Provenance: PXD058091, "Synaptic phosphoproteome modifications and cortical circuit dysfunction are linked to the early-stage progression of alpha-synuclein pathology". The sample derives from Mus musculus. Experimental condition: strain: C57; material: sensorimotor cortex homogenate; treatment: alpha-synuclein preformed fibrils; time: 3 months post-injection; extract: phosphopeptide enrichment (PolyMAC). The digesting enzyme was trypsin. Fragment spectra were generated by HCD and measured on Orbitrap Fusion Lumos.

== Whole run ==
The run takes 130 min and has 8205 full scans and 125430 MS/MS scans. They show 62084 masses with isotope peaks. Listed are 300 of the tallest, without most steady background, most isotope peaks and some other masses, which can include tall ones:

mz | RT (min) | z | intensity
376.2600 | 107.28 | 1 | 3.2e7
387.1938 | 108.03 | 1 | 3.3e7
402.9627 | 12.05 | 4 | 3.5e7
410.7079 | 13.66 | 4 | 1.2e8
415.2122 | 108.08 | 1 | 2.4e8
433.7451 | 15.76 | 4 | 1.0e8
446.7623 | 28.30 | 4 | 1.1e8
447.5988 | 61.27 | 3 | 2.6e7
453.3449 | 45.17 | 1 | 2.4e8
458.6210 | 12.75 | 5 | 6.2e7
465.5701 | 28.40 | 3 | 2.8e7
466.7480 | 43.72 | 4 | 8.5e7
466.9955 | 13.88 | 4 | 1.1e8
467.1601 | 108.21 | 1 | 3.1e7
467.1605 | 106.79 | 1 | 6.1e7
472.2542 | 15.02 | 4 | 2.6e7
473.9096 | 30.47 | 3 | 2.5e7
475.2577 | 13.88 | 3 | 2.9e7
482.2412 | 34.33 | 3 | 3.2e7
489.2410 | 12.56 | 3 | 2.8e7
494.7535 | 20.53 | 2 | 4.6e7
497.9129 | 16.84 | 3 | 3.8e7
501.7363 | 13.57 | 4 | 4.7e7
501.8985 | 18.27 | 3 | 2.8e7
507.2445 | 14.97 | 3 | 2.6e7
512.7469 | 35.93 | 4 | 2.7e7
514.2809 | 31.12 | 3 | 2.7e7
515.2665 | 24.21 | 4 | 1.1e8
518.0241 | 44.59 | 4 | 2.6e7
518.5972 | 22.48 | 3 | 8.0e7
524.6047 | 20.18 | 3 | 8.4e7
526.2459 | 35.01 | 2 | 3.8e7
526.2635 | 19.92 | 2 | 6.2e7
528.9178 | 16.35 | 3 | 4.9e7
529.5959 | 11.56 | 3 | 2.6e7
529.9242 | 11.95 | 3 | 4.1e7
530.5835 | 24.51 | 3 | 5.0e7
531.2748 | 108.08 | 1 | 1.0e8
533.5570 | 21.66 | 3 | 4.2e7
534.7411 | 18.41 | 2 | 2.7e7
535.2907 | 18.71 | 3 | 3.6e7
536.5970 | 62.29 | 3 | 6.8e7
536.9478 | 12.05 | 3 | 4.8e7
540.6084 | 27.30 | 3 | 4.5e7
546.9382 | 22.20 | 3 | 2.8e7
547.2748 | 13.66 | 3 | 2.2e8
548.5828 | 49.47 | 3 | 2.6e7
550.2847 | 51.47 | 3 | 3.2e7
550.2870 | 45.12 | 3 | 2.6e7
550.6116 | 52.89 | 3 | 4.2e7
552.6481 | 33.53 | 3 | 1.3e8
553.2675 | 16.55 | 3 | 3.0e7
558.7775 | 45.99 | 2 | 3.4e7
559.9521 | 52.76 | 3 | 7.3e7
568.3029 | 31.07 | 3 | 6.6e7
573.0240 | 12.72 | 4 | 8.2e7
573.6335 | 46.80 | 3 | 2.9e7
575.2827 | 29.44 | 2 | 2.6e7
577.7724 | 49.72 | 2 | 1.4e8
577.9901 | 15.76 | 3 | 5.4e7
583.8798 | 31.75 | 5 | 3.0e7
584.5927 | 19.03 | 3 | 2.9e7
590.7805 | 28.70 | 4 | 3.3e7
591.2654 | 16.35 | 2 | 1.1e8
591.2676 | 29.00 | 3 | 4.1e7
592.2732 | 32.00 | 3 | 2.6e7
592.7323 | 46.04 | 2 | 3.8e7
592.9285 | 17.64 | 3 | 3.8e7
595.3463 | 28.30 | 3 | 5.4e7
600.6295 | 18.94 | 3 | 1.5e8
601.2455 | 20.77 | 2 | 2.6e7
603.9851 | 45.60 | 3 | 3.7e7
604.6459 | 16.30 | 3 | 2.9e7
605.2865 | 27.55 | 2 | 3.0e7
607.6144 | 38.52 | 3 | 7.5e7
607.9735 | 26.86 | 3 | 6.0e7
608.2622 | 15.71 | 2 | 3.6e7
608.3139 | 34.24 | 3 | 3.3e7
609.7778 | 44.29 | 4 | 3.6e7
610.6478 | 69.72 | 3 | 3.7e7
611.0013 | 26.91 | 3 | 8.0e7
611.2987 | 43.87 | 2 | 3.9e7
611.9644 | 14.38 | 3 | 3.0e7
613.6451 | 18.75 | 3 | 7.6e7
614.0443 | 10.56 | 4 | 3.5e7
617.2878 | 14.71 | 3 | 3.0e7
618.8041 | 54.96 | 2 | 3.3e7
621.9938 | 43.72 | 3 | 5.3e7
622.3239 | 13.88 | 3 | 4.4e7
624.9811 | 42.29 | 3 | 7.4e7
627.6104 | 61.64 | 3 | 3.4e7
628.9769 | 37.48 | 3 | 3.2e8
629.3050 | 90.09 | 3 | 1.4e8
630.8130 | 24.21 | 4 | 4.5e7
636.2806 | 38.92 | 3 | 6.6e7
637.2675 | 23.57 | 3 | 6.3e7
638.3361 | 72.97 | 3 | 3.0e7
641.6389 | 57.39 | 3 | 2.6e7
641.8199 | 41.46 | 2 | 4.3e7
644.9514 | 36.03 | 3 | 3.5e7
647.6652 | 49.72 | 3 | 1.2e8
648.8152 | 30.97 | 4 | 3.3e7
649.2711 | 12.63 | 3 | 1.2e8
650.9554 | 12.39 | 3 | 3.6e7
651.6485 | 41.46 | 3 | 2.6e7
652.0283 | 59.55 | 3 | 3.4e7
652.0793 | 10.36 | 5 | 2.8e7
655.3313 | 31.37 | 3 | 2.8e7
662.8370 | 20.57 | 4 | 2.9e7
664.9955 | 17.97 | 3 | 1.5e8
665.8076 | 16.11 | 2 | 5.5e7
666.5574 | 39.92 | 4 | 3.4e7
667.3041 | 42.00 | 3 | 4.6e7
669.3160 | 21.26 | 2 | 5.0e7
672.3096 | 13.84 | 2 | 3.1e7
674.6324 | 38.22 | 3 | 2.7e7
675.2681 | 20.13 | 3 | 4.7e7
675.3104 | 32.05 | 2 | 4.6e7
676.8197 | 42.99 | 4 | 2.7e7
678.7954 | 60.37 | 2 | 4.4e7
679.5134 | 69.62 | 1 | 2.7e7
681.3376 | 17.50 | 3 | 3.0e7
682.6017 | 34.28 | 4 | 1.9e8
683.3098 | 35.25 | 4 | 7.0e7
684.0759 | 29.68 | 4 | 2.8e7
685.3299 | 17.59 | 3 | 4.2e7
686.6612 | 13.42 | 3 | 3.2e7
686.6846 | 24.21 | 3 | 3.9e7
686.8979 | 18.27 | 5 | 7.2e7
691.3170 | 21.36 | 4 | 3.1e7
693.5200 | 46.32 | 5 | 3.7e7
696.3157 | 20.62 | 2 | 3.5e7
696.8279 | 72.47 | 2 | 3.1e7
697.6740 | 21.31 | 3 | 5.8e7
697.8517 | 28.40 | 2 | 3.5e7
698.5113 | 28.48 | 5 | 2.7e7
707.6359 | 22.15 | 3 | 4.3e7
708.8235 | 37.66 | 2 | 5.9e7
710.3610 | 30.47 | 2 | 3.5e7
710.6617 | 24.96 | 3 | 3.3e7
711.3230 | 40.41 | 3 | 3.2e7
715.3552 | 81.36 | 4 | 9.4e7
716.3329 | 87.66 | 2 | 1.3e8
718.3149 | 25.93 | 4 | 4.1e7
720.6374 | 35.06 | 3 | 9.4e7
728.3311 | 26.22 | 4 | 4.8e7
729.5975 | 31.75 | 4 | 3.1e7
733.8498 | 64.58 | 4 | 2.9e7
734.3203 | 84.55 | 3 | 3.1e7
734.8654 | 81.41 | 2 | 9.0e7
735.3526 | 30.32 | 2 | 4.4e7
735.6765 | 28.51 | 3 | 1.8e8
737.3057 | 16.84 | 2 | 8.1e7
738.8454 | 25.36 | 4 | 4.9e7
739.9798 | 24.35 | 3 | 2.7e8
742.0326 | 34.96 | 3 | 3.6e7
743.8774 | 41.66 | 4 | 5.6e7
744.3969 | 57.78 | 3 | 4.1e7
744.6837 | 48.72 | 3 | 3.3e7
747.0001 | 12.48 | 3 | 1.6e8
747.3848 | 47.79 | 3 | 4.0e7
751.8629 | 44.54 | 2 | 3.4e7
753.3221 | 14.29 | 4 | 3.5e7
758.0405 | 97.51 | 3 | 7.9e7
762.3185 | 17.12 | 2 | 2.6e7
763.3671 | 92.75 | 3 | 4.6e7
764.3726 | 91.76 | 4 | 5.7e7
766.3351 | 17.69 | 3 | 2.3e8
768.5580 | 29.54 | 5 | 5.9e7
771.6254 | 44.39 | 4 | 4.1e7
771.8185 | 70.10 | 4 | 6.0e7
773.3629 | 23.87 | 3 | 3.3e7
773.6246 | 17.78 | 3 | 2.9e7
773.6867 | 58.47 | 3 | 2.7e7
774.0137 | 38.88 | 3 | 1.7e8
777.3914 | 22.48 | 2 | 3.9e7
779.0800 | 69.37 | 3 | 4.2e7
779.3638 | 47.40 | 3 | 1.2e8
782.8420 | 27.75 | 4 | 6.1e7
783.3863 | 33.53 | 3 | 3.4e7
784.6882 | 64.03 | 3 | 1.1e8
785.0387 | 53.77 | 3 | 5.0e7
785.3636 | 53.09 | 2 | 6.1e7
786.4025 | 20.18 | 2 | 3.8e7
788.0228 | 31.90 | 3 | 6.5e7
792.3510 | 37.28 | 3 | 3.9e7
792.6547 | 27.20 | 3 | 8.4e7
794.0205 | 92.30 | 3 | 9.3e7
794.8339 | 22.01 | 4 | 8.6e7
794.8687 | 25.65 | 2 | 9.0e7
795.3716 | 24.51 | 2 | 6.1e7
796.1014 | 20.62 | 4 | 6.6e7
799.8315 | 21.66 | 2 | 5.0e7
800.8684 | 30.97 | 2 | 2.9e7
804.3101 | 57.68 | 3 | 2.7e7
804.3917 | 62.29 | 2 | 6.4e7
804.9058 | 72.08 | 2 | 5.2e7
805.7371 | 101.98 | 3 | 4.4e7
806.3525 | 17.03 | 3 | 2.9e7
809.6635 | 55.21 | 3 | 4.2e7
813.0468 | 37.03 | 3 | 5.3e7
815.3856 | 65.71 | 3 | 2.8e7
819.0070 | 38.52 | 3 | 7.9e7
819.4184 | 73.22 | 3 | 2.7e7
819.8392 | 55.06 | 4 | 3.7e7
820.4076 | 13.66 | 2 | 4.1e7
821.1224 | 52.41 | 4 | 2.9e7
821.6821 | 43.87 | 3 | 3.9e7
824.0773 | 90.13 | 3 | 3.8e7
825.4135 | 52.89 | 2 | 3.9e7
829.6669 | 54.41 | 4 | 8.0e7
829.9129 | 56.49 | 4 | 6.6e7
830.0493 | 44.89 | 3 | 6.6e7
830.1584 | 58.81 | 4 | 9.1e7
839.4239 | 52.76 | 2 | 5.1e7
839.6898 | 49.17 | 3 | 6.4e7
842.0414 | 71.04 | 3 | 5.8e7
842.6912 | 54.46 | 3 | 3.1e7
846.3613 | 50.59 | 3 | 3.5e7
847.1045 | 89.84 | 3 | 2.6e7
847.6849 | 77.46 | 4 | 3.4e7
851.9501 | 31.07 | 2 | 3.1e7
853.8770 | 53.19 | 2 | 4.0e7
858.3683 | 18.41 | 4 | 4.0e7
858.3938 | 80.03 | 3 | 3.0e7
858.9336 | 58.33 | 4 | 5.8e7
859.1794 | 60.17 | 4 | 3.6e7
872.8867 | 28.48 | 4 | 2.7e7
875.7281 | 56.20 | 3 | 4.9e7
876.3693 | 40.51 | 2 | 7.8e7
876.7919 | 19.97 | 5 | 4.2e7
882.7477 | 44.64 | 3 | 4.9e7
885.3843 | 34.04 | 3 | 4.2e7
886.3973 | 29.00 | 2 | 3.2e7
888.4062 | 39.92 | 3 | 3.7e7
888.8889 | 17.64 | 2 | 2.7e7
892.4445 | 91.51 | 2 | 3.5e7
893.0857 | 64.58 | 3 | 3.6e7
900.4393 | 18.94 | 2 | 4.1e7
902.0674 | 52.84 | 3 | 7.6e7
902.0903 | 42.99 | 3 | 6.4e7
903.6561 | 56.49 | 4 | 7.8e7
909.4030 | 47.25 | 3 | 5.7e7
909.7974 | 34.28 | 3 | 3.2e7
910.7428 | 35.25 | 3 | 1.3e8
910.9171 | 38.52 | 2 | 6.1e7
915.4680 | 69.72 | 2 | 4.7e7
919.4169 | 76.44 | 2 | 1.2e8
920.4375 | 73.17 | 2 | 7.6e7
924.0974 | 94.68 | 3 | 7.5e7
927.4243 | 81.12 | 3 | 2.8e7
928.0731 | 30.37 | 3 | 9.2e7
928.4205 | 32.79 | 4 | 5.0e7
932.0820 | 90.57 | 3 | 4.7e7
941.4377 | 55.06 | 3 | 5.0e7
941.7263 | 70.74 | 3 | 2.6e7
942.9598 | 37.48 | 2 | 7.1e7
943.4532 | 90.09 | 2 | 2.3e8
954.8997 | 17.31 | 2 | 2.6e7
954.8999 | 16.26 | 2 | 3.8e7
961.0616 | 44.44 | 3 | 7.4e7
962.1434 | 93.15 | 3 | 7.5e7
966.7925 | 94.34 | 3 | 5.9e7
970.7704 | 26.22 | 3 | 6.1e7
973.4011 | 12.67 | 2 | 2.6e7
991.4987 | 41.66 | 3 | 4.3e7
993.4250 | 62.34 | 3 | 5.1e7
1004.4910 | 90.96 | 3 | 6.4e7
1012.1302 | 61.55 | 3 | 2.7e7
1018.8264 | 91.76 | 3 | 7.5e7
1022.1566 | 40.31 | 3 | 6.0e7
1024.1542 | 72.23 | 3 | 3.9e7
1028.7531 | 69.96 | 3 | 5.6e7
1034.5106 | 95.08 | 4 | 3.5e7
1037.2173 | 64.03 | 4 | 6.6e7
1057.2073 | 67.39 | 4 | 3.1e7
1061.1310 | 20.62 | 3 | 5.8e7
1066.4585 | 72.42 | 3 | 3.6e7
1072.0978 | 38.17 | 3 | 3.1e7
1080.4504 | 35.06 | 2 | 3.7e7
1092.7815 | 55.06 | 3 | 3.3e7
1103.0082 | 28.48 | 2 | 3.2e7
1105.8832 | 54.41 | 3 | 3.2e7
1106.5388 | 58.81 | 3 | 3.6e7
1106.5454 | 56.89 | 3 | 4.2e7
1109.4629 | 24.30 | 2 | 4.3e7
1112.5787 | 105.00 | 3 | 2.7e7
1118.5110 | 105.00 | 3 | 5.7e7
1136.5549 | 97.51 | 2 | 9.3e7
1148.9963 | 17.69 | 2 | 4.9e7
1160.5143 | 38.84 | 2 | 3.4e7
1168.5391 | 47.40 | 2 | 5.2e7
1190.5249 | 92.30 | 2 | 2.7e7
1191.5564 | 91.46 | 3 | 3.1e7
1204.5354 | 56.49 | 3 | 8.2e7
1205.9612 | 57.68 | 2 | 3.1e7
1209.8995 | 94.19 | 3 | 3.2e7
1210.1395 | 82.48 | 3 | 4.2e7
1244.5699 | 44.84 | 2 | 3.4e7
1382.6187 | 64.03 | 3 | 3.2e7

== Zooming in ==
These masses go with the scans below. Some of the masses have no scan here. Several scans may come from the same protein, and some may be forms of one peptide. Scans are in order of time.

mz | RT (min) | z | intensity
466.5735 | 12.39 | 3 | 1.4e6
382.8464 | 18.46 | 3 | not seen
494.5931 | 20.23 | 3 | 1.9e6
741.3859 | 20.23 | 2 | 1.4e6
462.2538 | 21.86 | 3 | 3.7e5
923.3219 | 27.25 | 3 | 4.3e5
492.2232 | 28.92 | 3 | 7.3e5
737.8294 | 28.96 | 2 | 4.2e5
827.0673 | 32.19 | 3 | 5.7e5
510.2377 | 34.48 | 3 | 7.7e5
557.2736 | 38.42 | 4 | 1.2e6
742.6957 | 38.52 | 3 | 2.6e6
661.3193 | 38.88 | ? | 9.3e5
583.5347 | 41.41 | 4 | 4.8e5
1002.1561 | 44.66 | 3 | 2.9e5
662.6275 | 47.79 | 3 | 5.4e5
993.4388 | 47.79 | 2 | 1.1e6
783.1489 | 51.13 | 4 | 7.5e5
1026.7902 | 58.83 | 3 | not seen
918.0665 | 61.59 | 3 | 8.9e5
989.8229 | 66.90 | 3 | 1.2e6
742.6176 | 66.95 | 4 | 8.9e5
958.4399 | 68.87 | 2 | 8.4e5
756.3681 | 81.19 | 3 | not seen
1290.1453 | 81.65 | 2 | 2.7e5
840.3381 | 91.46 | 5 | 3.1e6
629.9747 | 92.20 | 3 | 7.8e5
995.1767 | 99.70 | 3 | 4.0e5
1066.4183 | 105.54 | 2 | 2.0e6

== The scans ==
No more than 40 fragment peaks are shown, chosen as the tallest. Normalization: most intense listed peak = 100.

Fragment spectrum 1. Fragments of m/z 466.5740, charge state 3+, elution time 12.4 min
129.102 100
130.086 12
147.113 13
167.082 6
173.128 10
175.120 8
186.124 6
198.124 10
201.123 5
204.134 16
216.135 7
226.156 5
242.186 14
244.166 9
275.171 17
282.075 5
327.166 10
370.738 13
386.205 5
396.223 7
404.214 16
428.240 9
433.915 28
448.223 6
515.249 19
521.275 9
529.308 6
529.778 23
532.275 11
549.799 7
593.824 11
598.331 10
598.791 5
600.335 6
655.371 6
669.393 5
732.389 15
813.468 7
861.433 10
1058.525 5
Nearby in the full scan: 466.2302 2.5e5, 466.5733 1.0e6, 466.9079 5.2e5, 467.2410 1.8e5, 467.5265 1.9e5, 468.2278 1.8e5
Interpreted peaks:
129.102 → y1-H2O
130.086 → y1-NH3
147.113 → y1
173.128 → int SL-CO
186.124 → y2-H2O
201.123 → int SL
204.134 → y2
242.186 → b2
275.171 → y3
386.205 → y4-H2O
404.214 → y4
433.915 → prec-H3PO4^3
515.249 → y5-NH3
529.778 → y10-H3PO4^2
532.275 → y5
593.824 → y11-H3PO4^2
655.371 → b6-H3PO4
732.389 → y7
861.433 → y8
Best match: LKS(+79.97)KESLQEAGK
Estimated probability: 0.99
Protein: Monocarboxylate transporter 1 (Slc16a1, P53986)

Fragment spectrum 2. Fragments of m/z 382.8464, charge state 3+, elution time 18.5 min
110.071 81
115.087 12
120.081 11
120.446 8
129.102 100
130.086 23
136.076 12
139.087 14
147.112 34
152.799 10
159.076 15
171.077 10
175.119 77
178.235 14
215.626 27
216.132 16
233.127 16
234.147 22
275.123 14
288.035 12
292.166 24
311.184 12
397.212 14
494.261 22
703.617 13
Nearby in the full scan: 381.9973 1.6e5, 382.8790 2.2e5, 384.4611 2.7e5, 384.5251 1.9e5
Interpreted peaks:
129.102 → y1-H2O
130.086 → y1-NH3
136.076 → Imm-Y
147.112 → y1
216.132 → y2-H2O
234.147 → y2
292.166 → b2
397.212 → y3
494.261 → y4
Best match: KYS(+79.97)PPPYSK
Estimated probability: 0.98
Protein: Isoform 4 of Neuronal tyrosine-phosphorylated phosphoinositide-3-kinase adapter 2 (Nyap2, Q8BM65-4) (or a close relative)

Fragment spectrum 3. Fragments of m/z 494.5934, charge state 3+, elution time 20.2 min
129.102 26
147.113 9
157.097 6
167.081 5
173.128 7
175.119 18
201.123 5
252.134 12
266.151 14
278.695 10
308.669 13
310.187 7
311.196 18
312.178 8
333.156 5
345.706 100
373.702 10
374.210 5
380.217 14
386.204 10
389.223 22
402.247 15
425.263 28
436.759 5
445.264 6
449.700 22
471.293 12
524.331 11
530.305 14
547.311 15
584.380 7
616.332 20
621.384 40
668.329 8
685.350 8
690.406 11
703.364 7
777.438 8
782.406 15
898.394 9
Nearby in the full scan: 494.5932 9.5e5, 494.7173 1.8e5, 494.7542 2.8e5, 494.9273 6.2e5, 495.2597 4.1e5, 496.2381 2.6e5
Interpreted peaks:
129.102 → y1-H2O
147.113 → y1
308.669 → y6-H3PO4^2
449.700 → y8^2
471.293 → b4
547.311 → y5
584.380 → b5
616.332 → y6-H3PO4
668.329 → b12^2
703.364 → y7-H3PO4
898.394 → y8
Best match: IKQTLPSS(+79.97)PTTTK
Estimated probability: 0.95
Protein: RNA-binding protein Nova-1 (Nova1, Q9JKN6)

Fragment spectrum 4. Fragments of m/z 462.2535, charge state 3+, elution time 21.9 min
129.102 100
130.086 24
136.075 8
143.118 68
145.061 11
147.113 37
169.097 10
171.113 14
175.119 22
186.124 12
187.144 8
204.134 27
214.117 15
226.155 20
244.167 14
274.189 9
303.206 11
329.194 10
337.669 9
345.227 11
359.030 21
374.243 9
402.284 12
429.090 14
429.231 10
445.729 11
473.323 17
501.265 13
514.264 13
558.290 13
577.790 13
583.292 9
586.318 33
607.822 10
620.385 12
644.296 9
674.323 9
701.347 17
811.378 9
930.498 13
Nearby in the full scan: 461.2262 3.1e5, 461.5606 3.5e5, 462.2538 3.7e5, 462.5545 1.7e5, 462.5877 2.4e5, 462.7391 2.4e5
Interpreted peaks:
129.102 → y1-H2O
130.086 → y1-NH3
143.118 → a2
147.113 → y1
171.113 → b2
186.124 → y2-H2O
204.134 → y2
214.117 → int VN
303.206 → y3
374.243 → y4
501.265 → y10^2
558.290 → y11^2
586.318 → y6
607.822 → y12^2
701.347 → y7
930.498 → y9
Best match: GIVNATKDPDAVGK
Estimated probability: 0.99
Protein: NADH dehydrogenase [ubiquinone] 1 alpha subcomplex subunit 9, mitochondrial (Ndufa9, Q9DC69)

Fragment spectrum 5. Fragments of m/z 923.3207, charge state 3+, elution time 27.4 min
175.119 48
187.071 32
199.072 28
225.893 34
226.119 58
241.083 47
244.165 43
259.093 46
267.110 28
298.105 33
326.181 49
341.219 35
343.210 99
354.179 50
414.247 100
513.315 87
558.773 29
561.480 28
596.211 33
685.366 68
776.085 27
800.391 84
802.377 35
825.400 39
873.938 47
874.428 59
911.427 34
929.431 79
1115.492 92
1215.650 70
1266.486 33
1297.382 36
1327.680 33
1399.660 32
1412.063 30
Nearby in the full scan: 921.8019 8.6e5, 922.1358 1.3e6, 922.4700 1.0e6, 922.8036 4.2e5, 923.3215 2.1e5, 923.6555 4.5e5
Interpreted peaks:
175.119 → y1
187.071 → int EG
241.083 → int EE-H2O
259.093 → int EE
267.110 → b2
326.181 → y3-NH3
343.210 → y3
414.247 → y4
513.315 → y5
685.366 → y7
800.391 → y8
911.427 → y9-H2O
929.431 → y9
1115.492 → y11
1297.382 → b10-H3PO4
Best match: EHYS(+79.97)DS(+79.97)EEEEEEGEEDGDVAPAR
Estimated probability: 0.55
Could also be: EHY(+79.97)SDS(+79.97)EEEEEEGEEDGDVAPAR [0.20]; EHY(+79.97)S(+79.97)DSEEEEEEGEEDGDVAPAR [0.20]
Protein: Inner nuclear membrane protein Man1 (Lemd3, Q9WU40)

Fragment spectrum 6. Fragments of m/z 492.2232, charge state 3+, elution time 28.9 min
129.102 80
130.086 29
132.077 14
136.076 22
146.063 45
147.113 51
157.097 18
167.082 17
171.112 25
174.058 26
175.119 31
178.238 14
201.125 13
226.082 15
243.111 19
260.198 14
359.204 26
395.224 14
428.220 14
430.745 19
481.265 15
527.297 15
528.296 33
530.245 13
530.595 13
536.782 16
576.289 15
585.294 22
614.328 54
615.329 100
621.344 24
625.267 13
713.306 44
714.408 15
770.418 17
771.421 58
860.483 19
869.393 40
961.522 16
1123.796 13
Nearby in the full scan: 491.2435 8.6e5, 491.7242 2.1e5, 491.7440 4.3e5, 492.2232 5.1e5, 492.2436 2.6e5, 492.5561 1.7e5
Interpreted peaks:
129.102 → y1-H2O
130.086 → y1-NH3
146.063 → a1
147.113 → y1
174.058 → b1
260.198 → y2
395.224 → y7-H3PO4^2
430.745 → y8-H3PO4^2
481.265 → y9-H3PO4^2
530.245 → y9^2
621.344 → y5
860.483 → y8-H3PO4
869.393 → y7-H2O
961.522 → y9-H3PO4
Best match: (+42.01)-MNQTAS(+79.97)VSHHIK
Estimated probability: 0.98
Protein: Dipeptidylpeptidase 10 (Dpp10, A0A5F8MPK1)

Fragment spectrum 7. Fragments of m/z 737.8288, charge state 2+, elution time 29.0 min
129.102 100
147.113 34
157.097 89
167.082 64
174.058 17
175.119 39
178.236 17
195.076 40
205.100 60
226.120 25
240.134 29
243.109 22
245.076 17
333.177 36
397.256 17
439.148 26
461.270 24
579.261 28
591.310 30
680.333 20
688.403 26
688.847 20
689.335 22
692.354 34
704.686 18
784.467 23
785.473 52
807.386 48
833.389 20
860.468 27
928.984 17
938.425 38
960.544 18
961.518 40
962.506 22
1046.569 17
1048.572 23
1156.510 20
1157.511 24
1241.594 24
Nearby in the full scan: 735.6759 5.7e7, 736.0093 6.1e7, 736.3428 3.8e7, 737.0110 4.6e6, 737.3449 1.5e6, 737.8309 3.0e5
Interpreted peaks:
129.102 → y1-H2O
147.113 → y1
174.058 → b1
397.256 → y3
688.847 → prec-H3PO4^2
860.468 → y8-H3PO4
961.518 → y9-H3PO4
Best match: (+42.01)-MNQTAS(+79.97)VSHHIK
Estimated probability: 0.45
Could also be: (+42.01)-MNQTASVS(+79.97)HHIK [0.40]
Protein: Dipeptidylpeptidase 10 (Dpp10, A0A5F8MPK1)

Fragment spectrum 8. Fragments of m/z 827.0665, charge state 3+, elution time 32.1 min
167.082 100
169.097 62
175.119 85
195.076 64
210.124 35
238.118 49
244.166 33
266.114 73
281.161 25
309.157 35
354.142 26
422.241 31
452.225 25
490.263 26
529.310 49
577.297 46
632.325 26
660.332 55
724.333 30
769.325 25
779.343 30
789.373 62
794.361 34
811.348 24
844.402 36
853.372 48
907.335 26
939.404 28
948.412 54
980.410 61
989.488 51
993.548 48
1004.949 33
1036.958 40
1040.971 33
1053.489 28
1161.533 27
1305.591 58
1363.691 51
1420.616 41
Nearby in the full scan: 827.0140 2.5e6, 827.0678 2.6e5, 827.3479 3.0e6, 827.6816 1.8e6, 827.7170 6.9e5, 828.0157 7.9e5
Interpreted peaks: no ion series assigned
Best match: none found

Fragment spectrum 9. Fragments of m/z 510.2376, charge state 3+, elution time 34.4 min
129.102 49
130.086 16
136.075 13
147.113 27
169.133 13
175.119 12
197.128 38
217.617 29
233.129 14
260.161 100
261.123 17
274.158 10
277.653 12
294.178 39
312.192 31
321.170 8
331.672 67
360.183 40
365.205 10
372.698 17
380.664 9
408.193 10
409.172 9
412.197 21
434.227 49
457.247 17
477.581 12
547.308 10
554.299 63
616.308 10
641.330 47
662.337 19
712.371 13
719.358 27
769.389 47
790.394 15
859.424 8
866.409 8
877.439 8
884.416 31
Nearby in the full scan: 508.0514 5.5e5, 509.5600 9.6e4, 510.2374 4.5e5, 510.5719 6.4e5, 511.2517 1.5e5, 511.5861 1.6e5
Interpreted peaks:
129.102 → y1-H2O
130.086 → y1-NH3
136.075 → Imm-Y
147.113 → y1
217.617 → b4-H3PO4^2
233.129 → int PY-CO
261.123 → int PY
274.158 → b5-H3PO4^2
277.653 → y4^2
321.170 → y5^2
331.672 → b6-H3PO4^2
360.183 → b7-H3PO4^2
365.205 → b3
380.664 → b6^2
408.193 → int PYF
409.172 → b7^2
434.227 → b4-H3PO4
457.247 → y3
477.581 → prec-H3PO4^3
547.308 → b5-H3PO4
554.299 → y4
641.330 → y5
662.337 → b6-H3PO4
712.371 → y6
719.358 → b7-H3PO4
769.389 → y7
790.394 → b8-H3PO4
866.409 → y8-H2O
884.416 → y8
Best match: RHAS(+79.97)LDGASPYFK
Estimated probability: 0.99
Protein: Voltage-dependent calcium channel beta subunit-associated regulatory protein (Cbarp, Q66L44)

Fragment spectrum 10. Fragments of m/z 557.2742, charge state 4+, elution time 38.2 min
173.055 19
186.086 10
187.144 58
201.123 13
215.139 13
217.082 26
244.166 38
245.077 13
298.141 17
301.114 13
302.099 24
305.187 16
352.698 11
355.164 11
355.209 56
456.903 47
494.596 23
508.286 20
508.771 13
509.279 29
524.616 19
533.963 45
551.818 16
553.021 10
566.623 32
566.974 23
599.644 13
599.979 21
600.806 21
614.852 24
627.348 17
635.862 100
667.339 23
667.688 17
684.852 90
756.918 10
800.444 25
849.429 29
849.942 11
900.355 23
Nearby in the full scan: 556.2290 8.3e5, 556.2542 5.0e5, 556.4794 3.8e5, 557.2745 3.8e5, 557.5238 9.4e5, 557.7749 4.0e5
Interpreted peaks:
173.055 → int GD
186.086 → b3
217.082 → int SE
245.077 → int DE
301.114 → b4
302.099 → int GDE
355.209 → y6^2
456.903 → y12^3
494.596 → y13^3
551.818 → y10-H3PO4^2
553.021 → prec-NH3^4
566.623 → y15^3
599.644 → y16^3
599.979 → y16^3 iso1
600.806 → y10^2
635.862 → y12-H3PO4^2
684.852 → y12^2
756.918 → y14-H3PO4^2
800.444 → y15-H3PO4^2
849.429 → y15^2
Best match: GAGDEVSELPAPARS(+79.97)PPRSPR
Estimated probability: 0.85
Protein: Voltage-dependent calcium channel beta subunit-associated regulatory protein (Cbarp, Q66L44)

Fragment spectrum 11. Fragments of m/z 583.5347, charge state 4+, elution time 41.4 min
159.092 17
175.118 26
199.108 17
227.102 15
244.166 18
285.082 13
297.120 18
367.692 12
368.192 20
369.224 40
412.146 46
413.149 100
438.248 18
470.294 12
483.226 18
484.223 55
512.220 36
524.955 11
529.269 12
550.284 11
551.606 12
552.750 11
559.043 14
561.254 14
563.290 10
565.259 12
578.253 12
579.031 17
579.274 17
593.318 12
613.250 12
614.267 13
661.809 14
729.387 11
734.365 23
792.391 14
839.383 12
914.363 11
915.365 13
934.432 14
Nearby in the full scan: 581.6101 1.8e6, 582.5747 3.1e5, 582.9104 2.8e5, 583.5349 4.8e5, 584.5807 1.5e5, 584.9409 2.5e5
Interpreted peaks:
175.118 → y1
369.224 → y3
438.248 → y4-H3PO4
529.269 → y10-H3PO4^2
578.253 → y10^2
579.031 → prec-NH3^4
593.318 → y11-H3PO4^2
734.365 → y13^2
934.432 → b8
Best match: KPEMFETAIKESTSSKS(+79.97)PPR isolated at M+1
Estimated probability: 0.80
Protein: General transcription factor II-I (Gtf2i, Q9ESZ8), if the peptide is right

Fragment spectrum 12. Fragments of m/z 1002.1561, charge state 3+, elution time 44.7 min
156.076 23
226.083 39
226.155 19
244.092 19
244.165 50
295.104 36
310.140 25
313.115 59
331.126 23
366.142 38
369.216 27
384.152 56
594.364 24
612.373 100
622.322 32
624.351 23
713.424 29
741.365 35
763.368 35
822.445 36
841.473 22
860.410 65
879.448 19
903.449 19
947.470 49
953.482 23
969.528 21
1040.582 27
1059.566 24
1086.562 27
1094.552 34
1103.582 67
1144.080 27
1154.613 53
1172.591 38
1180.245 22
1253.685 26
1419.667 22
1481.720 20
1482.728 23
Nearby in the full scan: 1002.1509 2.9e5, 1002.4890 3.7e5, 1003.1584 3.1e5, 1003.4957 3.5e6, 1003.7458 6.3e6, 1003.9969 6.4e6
Interpreted peaks:
156.076 → y1
310.140 → int PPD
622.322 → int PPDPSK
624.351 → b6
741.365 → y14^2
763.368 → y7
822.445 → b8
860.410 → y8
1103.582 → b11-H3PO4
1172.591 → y11
1481.720 → y14
1482.728 → y14 iso1
Best match: RPTTPAPTPTT(+79.97)PPQPPDPSKPPPGPMQH
Estimated probability: 0.65
Could also be: RPTTPAPTPT(+79.97)TPPQPPDPSKPPPGPMQH [0.25]
Protein: a variant or close relative of E3 ubiquitin-protein ligase PPP1R11 (Ppp1r11, Q8K1L5)

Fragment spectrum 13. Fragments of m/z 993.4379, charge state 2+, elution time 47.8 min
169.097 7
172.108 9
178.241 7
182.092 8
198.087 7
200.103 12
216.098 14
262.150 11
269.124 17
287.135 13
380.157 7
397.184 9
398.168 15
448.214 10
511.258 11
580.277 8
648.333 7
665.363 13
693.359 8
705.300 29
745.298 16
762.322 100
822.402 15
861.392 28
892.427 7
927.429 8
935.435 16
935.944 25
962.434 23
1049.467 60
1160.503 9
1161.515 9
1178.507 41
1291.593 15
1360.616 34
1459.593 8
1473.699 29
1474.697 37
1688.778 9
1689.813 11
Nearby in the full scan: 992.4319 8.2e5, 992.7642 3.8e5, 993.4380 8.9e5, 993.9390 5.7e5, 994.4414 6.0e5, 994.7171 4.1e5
Interpreted peaks:
172.108 → a2
182.092 → b2-H2O
198.087 → int SQ-H2O
200.103 → b2
216.098 → int SQ
262.150 → y2
269.124 → b3-H2O
287.135 → b3
397.184 → b4-H2O
398.168 → b4-NH3
448.214 → y4
705.300 → y6
745.298 → y7-NH3
762.322 → y7
861.392 → y8
962.434 → y9
1049.467 → y10
1160.503 → y11-H2O
1161.515 → y11-H2O iso1
1178.507 → y11
1291.593 → y12
1360.616 → b13-H2O
1473.699 → y14-H3PO4
1474.697 → y14-H3PO4 iso1
1688.778 → y16-H3PO4
Best match: QASQLS(+79.97)LESTVGPC(+57.02)GERS
Estimated probability: 0.99
Protein: Regulating synaptic membrane exocytosis protein 4 (Rims4, P60191)

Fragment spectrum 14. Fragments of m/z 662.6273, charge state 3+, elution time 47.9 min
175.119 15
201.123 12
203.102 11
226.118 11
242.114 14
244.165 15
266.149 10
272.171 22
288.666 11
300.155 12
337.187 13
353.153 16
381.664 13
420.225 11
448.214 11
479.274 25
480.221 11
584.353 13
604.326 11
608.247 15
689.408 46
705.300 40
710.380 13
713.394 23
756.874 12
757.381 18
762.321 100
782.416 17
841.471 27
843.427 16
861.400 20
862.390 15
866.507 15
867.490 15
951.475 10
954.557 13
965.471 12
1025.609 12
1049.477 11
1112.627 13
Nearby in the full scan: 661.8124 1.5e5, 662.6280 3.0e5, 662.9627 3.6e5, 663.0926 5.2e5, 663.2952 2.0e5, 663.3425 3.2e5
Interpreted peaks:
353.153 → y6^2
381.664 → y7^2
448.214 → y4
608.247 → y5
705.300 → y6
710.380 → b7-H3PO4
762.321 → y7
1049.477 → y10
Best match: QASQLS(+79.97)LESTVGPC(+57.02)GERS
Estimated probability: 0.45
Could also be: QAS(+79.97)QLSLESTVGPC(+57.02)GERS [0.40]
Protein: Regulating synaptic membrane exocytosis protein 4 (Rims4, P60191)

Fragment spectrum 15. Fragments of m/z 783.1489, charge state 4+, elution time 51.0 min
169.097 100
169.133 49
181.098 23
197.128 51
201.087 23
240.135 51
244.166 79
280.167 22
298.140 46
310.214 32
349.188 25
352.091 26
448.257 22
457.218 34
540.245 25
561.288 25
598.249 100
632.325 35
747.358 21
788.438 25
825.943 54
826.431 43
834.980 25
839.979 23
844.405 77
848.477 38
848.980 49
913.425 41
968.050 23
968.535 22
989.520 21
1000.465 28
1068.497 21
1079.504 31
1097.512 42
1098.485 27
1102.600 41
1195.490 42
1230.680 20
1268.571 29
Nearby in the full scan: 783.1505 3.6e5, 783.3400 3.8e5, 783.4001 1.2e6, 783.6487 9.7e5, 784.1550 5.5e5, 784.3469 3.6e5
Interpreted peaks:
169.097 → int PA
169.133 → a2
197.128 → b2
240.135 → int PAA
244.166 → y2
310.214 → b3
352.091 → int PSS(+79.97)
457.218 → y9-H3PO4^2
561.288 → y5
598.249 → y11^2
632.325 → y6
747.358 → y7
788.438 → b7
839.979 → b16-NH3^2
844.405 → y8
848.477 → b16^2
848.980 → b16^2 iso1
913.425 → y9-H3PO4
968.050 → b19^2
989.520 → b9
1000.465 → y10-H3PO4
1097.512 → y11-H3PO4
1102.600 → b10
1195.490 → y11
1230.680 → b11
Best match: PVLLNNHSNLKPAPTVPAAPSS(+79.97)PDATSEPK
Estimated probability: 0.99
Protein: Cell cycle exit and neuronal differentiation protein 1 (Cend1, Q9JKC6)

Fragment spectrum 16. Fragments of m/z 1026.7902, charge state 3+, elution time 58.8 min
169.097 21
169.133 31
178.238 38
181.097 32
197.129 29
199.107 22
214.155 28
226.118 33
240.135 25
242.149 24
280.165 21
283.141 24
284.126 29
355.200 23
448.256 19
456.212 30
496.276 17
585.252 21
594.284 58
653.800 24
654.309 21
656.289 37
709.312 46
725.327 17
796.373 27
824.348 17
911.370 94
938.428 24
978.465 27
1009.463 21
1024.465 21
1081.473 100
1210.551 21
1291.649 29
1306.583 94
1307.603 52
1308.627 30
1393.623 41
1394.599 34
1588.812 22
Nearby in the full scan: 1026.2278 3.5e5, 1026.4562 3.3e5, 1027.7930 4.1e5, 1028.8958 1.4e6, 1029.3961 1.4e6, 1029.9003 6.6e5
Interpreted peaks:
214.155 → a2
226.118 → int PQ
242.149 → b2
283.141 → int PQG
594.284 → y6
653.800 → y13^2
656.289 → b11-NH3^2
709.312 → y7
824.348 → y8
911.370 → y9
1024.465 → y10
1081.473 → y11
1306.583 → y13
1393.623 → y14
Best match: QLVNNKDTTS(+79.97)FEDISPQGISDDSSTGSR
Estimated probability: 0.35
Could also be: QLVNNKDT(+79.97)TSFEDISPQGISDDSSTGSR [0.20]; QLVNNKDTT(+79.97)SFEDISPQGISDDSSTGSR [0.20]; QLVNNKDTTSFEDIS(+79.97)PQGISDDSSTGSR [0.10]
Protein: Girdin (Ccdc88a, Q5SNZ0)

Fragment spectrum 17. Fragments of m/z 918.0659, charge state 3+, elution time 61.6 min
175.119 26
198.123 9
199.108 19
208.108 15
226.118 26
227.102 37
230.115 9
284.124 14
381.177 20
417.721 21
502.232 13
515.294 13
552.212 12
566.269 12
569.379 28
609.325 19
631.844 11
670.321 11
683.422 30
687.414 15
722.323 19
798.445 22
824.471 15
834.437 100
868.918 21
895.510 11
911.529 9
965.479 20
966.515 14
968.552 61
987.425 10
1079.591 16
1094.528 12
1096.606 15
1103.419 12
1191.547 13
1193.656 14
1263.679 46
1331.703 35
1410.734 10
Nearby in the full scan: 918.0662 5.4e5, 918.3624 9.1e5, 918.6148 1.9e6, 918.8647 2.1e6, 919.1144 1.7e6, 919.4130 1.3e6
Interpreted peaks:
175.119 → y1
230.115 → b2
284.124 → b3-NH3
552.212 → b10^2
566.269 → b5
569.379 → y5
631.844 → y12-H3PO4^2
683.422 → y6
722.323 → b7-H3PO4
798.445 → y7
911.529 → y8
968.552 → y9
1079.591 → y10-NH3
1096.606 → y10
1103.419 → b10
1193.656 → y11
Best match: TQAQHSS(+79.97)PGEMASS(+79.97)PQGLDNPALLR
Estimated probability: 0.60
Could also be: TQAQHS(+79.97)SPGEMASS(+79.97)PQGLDNPALLR [0.20]; TQAQHSS(+79.97)PGEMAS(+79.97)SPQGLDNPALLR [0.10]
Protein: Protein DDI1 homolog 2 (Ddi2, A2ADY9)

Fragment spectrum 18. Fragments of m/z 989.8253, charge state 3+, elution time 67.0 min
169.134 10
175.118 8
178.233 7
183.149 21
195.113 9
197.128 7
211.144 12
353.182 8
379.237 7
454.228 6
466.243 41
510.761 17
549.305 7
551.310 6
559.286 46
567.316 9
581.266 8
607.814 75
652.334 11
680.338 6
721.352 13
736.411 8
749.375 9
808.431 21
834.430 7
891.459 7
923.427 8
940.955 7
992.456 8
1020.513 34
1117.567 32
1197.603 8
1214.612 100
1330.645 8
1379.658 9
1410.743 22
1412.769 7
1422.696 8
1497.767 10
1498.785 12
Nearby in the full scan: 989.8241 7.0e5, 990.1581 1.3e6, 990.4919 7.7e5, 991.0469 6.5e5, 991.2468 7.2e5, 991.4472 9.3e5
Interpreted peaks:
169.134 → int PV-CO
175.118 → y1
183.149 → a2
195.113 → int PP
197.128 → int PV
211.144 → b2
353.182 → int PPAS
379.237 → b4
454.228 → int PPAST
466.243 → y4
510.761 → y9^2
549.305 → b6-H2O
559.286 → y10^2
567.316 → b6
581.266 → y5
607.814 → y11^2
652.334 → int PPDKVD
680.338 → y6
808.431 → y7
834.430 → y16^2
1020.513 → y9
1117.567 → y10
1197.603 → y11-NH3
1214.612 → y11
1330.645 → y26^2
1410.743 → y13
1497.767 → y14
Best match: LPPASTPTSPSS(+79.97)PGLSPVPPPDKVDGFSR
Estimated probability: 0.30
Could also be: LPPASTPTS(+79.97)PSSPGLSPVPPPDKVDGFSR [0.30]; LPPASTPTSPSSPGLS(+79.97)PVPPPDKVDGFSR [0.20]; LPPASTPTSPS(+79.97)SPGLSPVPPPDKVDGFSR [0.10]
Protein: Serine/threonine-protein phosphatase 2A 56 kDa regulatory subunit beta isoform (Ppp2r5b, Q6PD28)

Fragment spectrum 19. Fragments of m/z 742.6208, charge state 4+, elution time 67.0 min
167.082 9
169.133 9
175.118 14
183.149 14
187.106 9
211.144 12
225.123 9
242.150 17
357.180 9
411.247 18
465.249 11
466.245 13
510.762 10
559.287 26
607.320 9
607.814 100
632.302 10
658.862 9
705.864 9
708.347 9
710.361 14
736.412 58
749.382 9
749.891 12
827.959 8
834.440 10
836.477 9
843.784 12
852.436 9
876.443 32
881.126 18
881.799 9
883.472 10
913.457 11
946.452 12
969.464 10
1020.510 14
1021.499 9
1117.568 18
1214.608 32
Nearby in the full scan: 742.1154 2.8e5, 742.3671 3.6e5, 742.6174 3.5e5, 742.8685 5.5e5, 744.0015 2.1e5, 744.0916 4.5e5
Interpreted peaks:
175.118 → y1
183.149 → a2
211.144 → b2
466.245 → y4
510.762 → y9^2
559.287 → y10^2
607.814 → y11^2
705.864 → y13^2
749.382 → y14^2
834.440 → y16^2
852.436 → b9
1020.510 → y9
1117.568 → y10
1214.608 → y11
Best match: LPPASTPTSPSS(+79.97)PGLSPVPPPDKVDGFSR
Estimated probability: 0.35
Could also be: LPPASTPTS(+79.97)PSSPGLSPVPPPDKVDGFSR [0.20]; LPPASTPTSPS(+79.97)SPGLSPVPPPDKVDGFSR [0.15]; LPPAST(+79.97)PTSPSSPGLSPVPPPDKVDGFSR [0.10]
Protein: Serine/threonine-protein phosphatase 2A 56 kDa regulatory subunit beta isoform (Ppp2r5b, Q6PD28), if the peptide is right

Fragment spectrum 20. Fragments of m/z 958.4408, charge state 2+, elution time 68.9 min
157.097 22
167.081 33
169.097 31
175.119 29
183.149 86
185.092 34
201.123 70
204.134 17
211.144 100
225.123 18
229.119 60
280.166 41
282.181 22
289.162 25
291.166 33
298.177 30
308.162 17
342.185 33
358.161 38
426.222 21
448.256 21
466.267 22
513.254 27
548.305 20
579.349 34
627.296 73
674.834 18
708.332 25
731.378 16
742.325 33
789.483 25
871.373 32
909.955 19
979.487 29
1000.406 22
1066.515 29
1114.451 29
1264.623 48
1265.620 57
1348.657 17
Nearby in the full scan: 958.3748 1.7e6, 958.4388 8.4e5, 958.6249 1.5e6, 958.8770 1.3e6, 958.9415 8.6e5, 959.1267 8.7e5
Interpreted peaks:
201.123 → a2
204.134 → y2
229.119 → b2
291.166 → y3
358.161 → b3
548.305 → y6
708.332 → y7
979.487 → y10
1066.515 → y11
1264.623 → y13
1265.620 → y13 iso1
Best match: DLELT(+79.97)PTSGTLC(+57.02)GSLSGK
Estimated probability: 0.99
Protein: MAGUK p55 subfamily member 2 (Mpp2, Q9WV34)

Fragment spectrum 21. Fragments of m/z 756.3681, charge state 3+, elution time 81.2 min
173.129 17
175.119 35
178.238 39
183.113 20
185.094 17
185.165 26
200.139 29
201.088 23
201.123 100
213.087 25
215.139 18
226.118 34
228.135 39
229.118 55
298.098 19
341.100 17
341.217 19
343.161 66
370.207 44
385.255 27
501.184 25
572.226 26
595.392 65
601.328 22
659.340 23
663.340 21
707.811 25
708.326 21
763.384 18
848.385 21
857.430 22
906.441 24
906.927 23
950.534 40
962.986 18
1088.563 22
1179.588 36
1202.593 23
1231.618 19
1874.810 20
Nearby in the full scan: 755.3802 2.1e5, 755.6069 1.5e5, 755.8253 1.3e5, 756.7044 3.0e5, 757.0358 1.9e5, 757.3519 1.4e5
Interpreted peaks:
175.119 → y1
200.139 → int LN-CO
201.123 → a2
228.135 → int LN
229.118 → b2
298.098 → int HC(+57.02)
341.217 → int LNL
343.161 → b3
385.255 → y3
595.392 → y5
707.811 → b12^2
848.385 → y14-NH3^2
857.430 → y15-H3PO4^2
950.534 → y8
1179.588 → y10-H3PO4
Best match: DLNLVQAVHC(+57.02)S(+79.97)PEEPIPIR
Estimated probability: 0.99
Protein: Serine/threonine-protein kinase Nek1 (Nek1, P51954)

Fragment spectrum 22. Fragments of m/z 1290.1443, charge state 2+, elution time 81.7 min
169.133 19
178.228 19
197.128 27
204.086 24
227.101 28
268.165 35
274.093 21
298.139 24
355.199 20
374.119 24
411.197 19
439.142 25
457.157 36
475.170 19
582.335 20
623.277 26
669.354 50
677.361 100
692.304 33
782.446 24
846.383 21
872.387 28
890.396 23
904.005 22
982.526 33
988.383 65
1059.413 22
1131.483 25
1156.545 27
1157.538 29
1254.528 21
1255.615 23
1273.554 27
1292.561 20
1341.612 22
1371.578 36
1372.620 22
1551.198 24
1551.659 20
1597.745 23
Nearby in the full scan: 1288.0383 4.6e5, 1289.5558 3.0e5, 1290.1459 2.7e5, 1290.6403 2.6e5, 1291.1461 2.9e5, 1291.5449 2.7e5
Interpreted peaks:
268.165 → int PVA
298.139 → int AEP
355.199 → int PVAS
411.197 → y4
623.277 → y6
692.304 → y7-H3PO4
890.396 → y9-H3PO4
982.526 → b10
988.383 → y9
1059.413 → y10
1254.528 → y13-H2O
1371.578 → y14
1597.745 → y16
Best match: LAEPVASSQVLIVAAAAPTS(+79.97)PDHSPA
Estimated probability: 0.85
Protein: Voltage-dependent calcium channel beta subunit-associated regulatory protein (Cbarp, Q66L44)

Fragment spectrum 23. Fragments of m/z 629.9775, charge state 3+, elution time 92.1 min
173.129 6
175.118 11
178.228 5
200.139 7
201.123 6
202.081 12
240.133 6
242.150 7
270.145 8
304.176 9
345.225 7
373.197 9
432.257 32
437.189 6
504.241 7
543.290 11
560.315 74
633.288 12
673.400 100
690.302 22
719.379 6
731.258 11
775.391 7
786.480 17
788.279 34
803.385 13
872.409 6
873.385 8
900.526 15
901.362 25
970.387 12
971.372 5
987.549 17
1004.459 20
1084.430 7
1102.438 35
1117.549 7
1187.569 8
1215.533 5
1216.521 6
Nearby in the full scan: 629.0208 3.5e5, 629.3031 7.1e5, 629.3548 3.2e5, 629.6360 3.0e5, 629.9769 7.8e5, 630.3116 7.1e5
Interpreted peaks:
173.129 → int IS-CO
175.118 → y1
201.123 → int IS
202.081 → int SN
242.150 → int LQ
304.176 → b2
345.225 → y3
373.197 → b3-H3PO4
432.257 → y4
504.241 → b4-H3PO4
543.290 → y5-NH3
560.315 → y5
633.288 → b5-H3PO4
673.400 → y6
690.302 → b6-H3PO4
731.258 → b5
786.480 → y7
788.279 → b6
803.385 → b7-H3PO4
900.526 → y8
901.362 → b7
970.387 → b8-H2O
971.372 → b8-NH3
987.549 → y9
1004.459 → b9-H3PO4
1084.430 → b9-H2O
1102.438 → b9
1117.549 → b10-H3PO4
1215.533 → b10
Best match: RFS(+79.97)MEGISNILQSGIR
Estimated probability: 0.99
Protein: Fasciculation and elongation protein zeta-1 (Fez1, Q8K0X8)

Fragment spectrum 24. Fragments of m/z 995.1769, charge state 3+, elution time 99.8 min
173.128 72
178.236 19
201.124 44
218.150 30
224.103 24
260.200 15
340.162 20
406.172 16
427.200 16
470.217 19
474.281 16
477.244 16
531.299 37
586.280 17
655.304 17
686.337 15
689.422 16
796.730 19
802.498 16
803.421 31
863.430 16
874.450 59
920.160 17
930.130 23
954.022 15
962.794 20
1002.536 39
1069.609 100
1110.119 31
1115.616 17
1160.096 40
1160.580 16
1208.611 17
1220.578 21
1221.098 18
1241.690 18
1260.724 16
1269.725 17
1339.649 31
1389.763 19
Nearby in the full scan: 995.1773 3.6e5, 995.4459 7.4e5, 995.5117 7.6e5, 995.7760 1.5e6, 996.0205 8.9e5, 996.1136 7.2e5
Interpreted peaks:
260.200 → y2
689.422 → y6
802.498 → y7
1110.119 → y19^2
1260.724 → y11
1389.763 → y12
Best match: AGS(+79.97)PGSEVVTLQQFLEESNKLTSIQLK
Estimated probability: 0.45
Could also be: AGSPGS(+79.97)EVVTLQQFLEESNKLTSIQLK [0.15]
Protein: Girdin (Ccdc88a, Q5SNZ0), if the peptide is right

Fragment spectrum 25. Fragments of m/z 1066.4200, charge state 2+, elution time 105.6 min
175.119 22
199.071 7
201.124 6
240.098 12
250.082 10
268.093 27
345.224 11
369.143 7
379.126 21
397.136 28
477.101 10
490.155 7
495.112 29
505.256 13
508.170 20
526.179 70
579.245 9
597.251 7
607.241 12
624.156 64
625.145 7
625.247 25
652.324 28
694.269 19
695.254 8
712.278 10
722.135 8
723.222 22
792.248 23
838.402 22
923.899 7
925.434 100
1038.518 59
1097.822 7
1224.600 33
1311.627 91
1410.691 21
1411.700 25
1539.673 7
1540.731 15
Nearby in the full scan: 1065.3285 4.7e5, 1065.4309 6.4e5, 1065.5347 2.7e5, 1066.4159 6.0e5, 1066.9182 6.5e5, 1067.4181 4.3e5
Interpreted peaks:
175.119 → y1
199.071 → b2-H3PO4
201.124 → int IS
345.224 → y3
495.112 → b4-H3PO4
505.256 → y4
624.156 → b5-H3PO4
652.324 → y5
722.135 → b5
723.222 → b6-H3PO4
838.402 → y6
925.434 → y7
1038.518 → y8
1224.600 → y9
1311.627 → y10
1410.691 → y11
1411.700 → y11 iso1
Best match: (+42.01)-S(+79.97)SS(+79.97)EEVSWISWFC(+57.02)GLR
Estimated probability: 0.55
Could also be: (+42.01)-SS(+79.97)S(+79.97)EEVSWISWFC(+57.02)GLR [0.40]
Protein: Casein kinase II subunit beta (Csnk2b, P67871)

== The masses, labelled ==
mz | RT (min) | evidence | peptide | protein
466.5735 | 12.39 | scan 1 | LKS(+79.97)KESLQEAGK | Slc16a1
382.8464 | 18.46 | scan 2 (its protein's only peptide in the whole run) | KYS(+79.97)PPPYSK | Nyap2 (or a close relative) (rests on one peptide)
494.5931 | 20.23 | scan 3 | IKQTLPSS(+79.97)PTTTK | Nova1
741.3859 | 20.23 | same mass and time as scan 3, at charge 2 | IKQTLPSS(+79.97)PTTTK | Nova1
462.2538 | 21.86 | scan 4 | GIVNATKDPDAVGK | Ndufa9
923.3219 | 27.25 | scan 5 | EHYS(+79.97)DS(+79.97)EEEEEEGEEDGDVAPAR (site uncertain) | Lemd3
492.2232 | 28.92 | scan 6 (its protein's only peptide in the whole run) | (+42.01)-MNQTAS(+79.97)VSHHIK | Dpp10 (rests on one peptide)
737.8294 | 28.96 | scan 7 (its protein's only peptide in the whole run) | (+42.01)-MNQTAS(+79.97)VSHHIK (site uncertain) | Dpp10 (rests on one peptide)
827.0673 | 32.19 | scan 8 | unlabelled | -
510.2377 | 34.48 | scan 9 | RHAS(+79.97)LDGASPYFK | Cbarp
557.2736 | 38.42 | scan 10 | GAGDEVSELPAPARS(+79.97)PPRSPR | Cbarp
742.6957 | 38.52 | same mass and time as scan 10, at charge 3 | GAGDEVSELPAPARS(+79.97)PPRSPR | Cbarp
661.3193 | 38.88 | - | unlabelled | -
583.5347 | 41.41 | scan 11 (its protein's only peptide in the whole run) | KPEMFETAIKESTSSKS(+79.97)PPR isolated at M+1 (uncertain) | Gtf2i, if the peptide is right (rests on one peptide)
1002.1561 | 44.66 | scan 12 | RPTTPAPTPTT(+79.97)PPQPPDPSKPPPGPMQH (site uncertain) | a variant or close relative of Ppp1r11
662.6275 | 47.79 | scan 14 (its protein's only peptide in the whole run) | QASQLS(+79.97)LESTVGPC(+57.02)GERS (site uncertain) | Rims4 (rests on one peptide)
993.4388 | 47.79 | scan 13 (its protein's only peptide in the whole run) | QASQLS(+79.97)LESTVGPC(+57.02)GERS | Rims4 (rests on one peptide)
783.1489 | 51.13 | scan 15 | PVLLNNHSNLKPAPTVPAAPSS(+79.97)PDATSEPK | Cend1
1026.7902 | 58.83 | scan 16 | QLVNNKDTTS(+79.97)FEDISPQGISDDSSTGSR (site uncertain) | Ccdc88a
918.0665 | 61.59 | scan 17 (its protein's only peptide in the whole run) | TQAQHSS(+79.97)PGEMASS(+79.97)PQGLDNPALLR (site uncertain) | Ddi2 (rests on one peptide)
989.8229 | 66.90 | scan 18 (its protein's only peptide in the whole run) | LPPASTPTSPSS(+79.97)PGLSPVPPPDKVDGFSR (site uncertain) | Ppp2r5b (rests on one peptide)
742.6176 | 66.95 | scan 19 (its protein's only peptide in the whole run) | LPPASTPTSPSS(+79.97)PGLSPVPPPDKVDGFSR (only a guess) | Ppp2r5b, if the peptide is right (rests on one peptide)
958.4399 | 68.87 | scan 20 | DLELT(+79.97)PTSGTLC(+57.02)GSLSGK | Mpp2
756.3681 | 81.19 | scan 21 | DLNLVQAVHC(+57.02)S(+79.97)PEEPIPIR | Nek1
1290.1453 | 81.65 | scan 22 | LAEPVASSQVLIVAAAAPTS(+79.97)PDHSPA | Cbarp
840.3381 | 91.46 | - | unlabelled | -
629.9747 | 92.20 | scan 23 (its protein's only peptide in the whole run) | RFS(+79.97)MEGISNILQSGIR | Fez1 (rests on one peptide)
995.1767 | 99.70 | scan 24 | AGS(+79.97)PGSEVVTLQQFLEESNKLTSIQLK (only a guess) | Ccdc88a, if the peptide is right
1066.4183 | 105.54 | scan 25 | (+42.01)-S(+79.97)SS(+79.97)EEVSWISWFC(+57.02)GLR (site uncertain) | Csnk2b

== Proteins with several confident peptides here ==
- Scans 9, 10 and 22: 3 peptides of Voltage-dependent calcium channel beta subunit-associated regulatory protein (Cbarp, Q66L44). These scans cover residues 287-299, 506-526 and 673-698 of its 698 residues.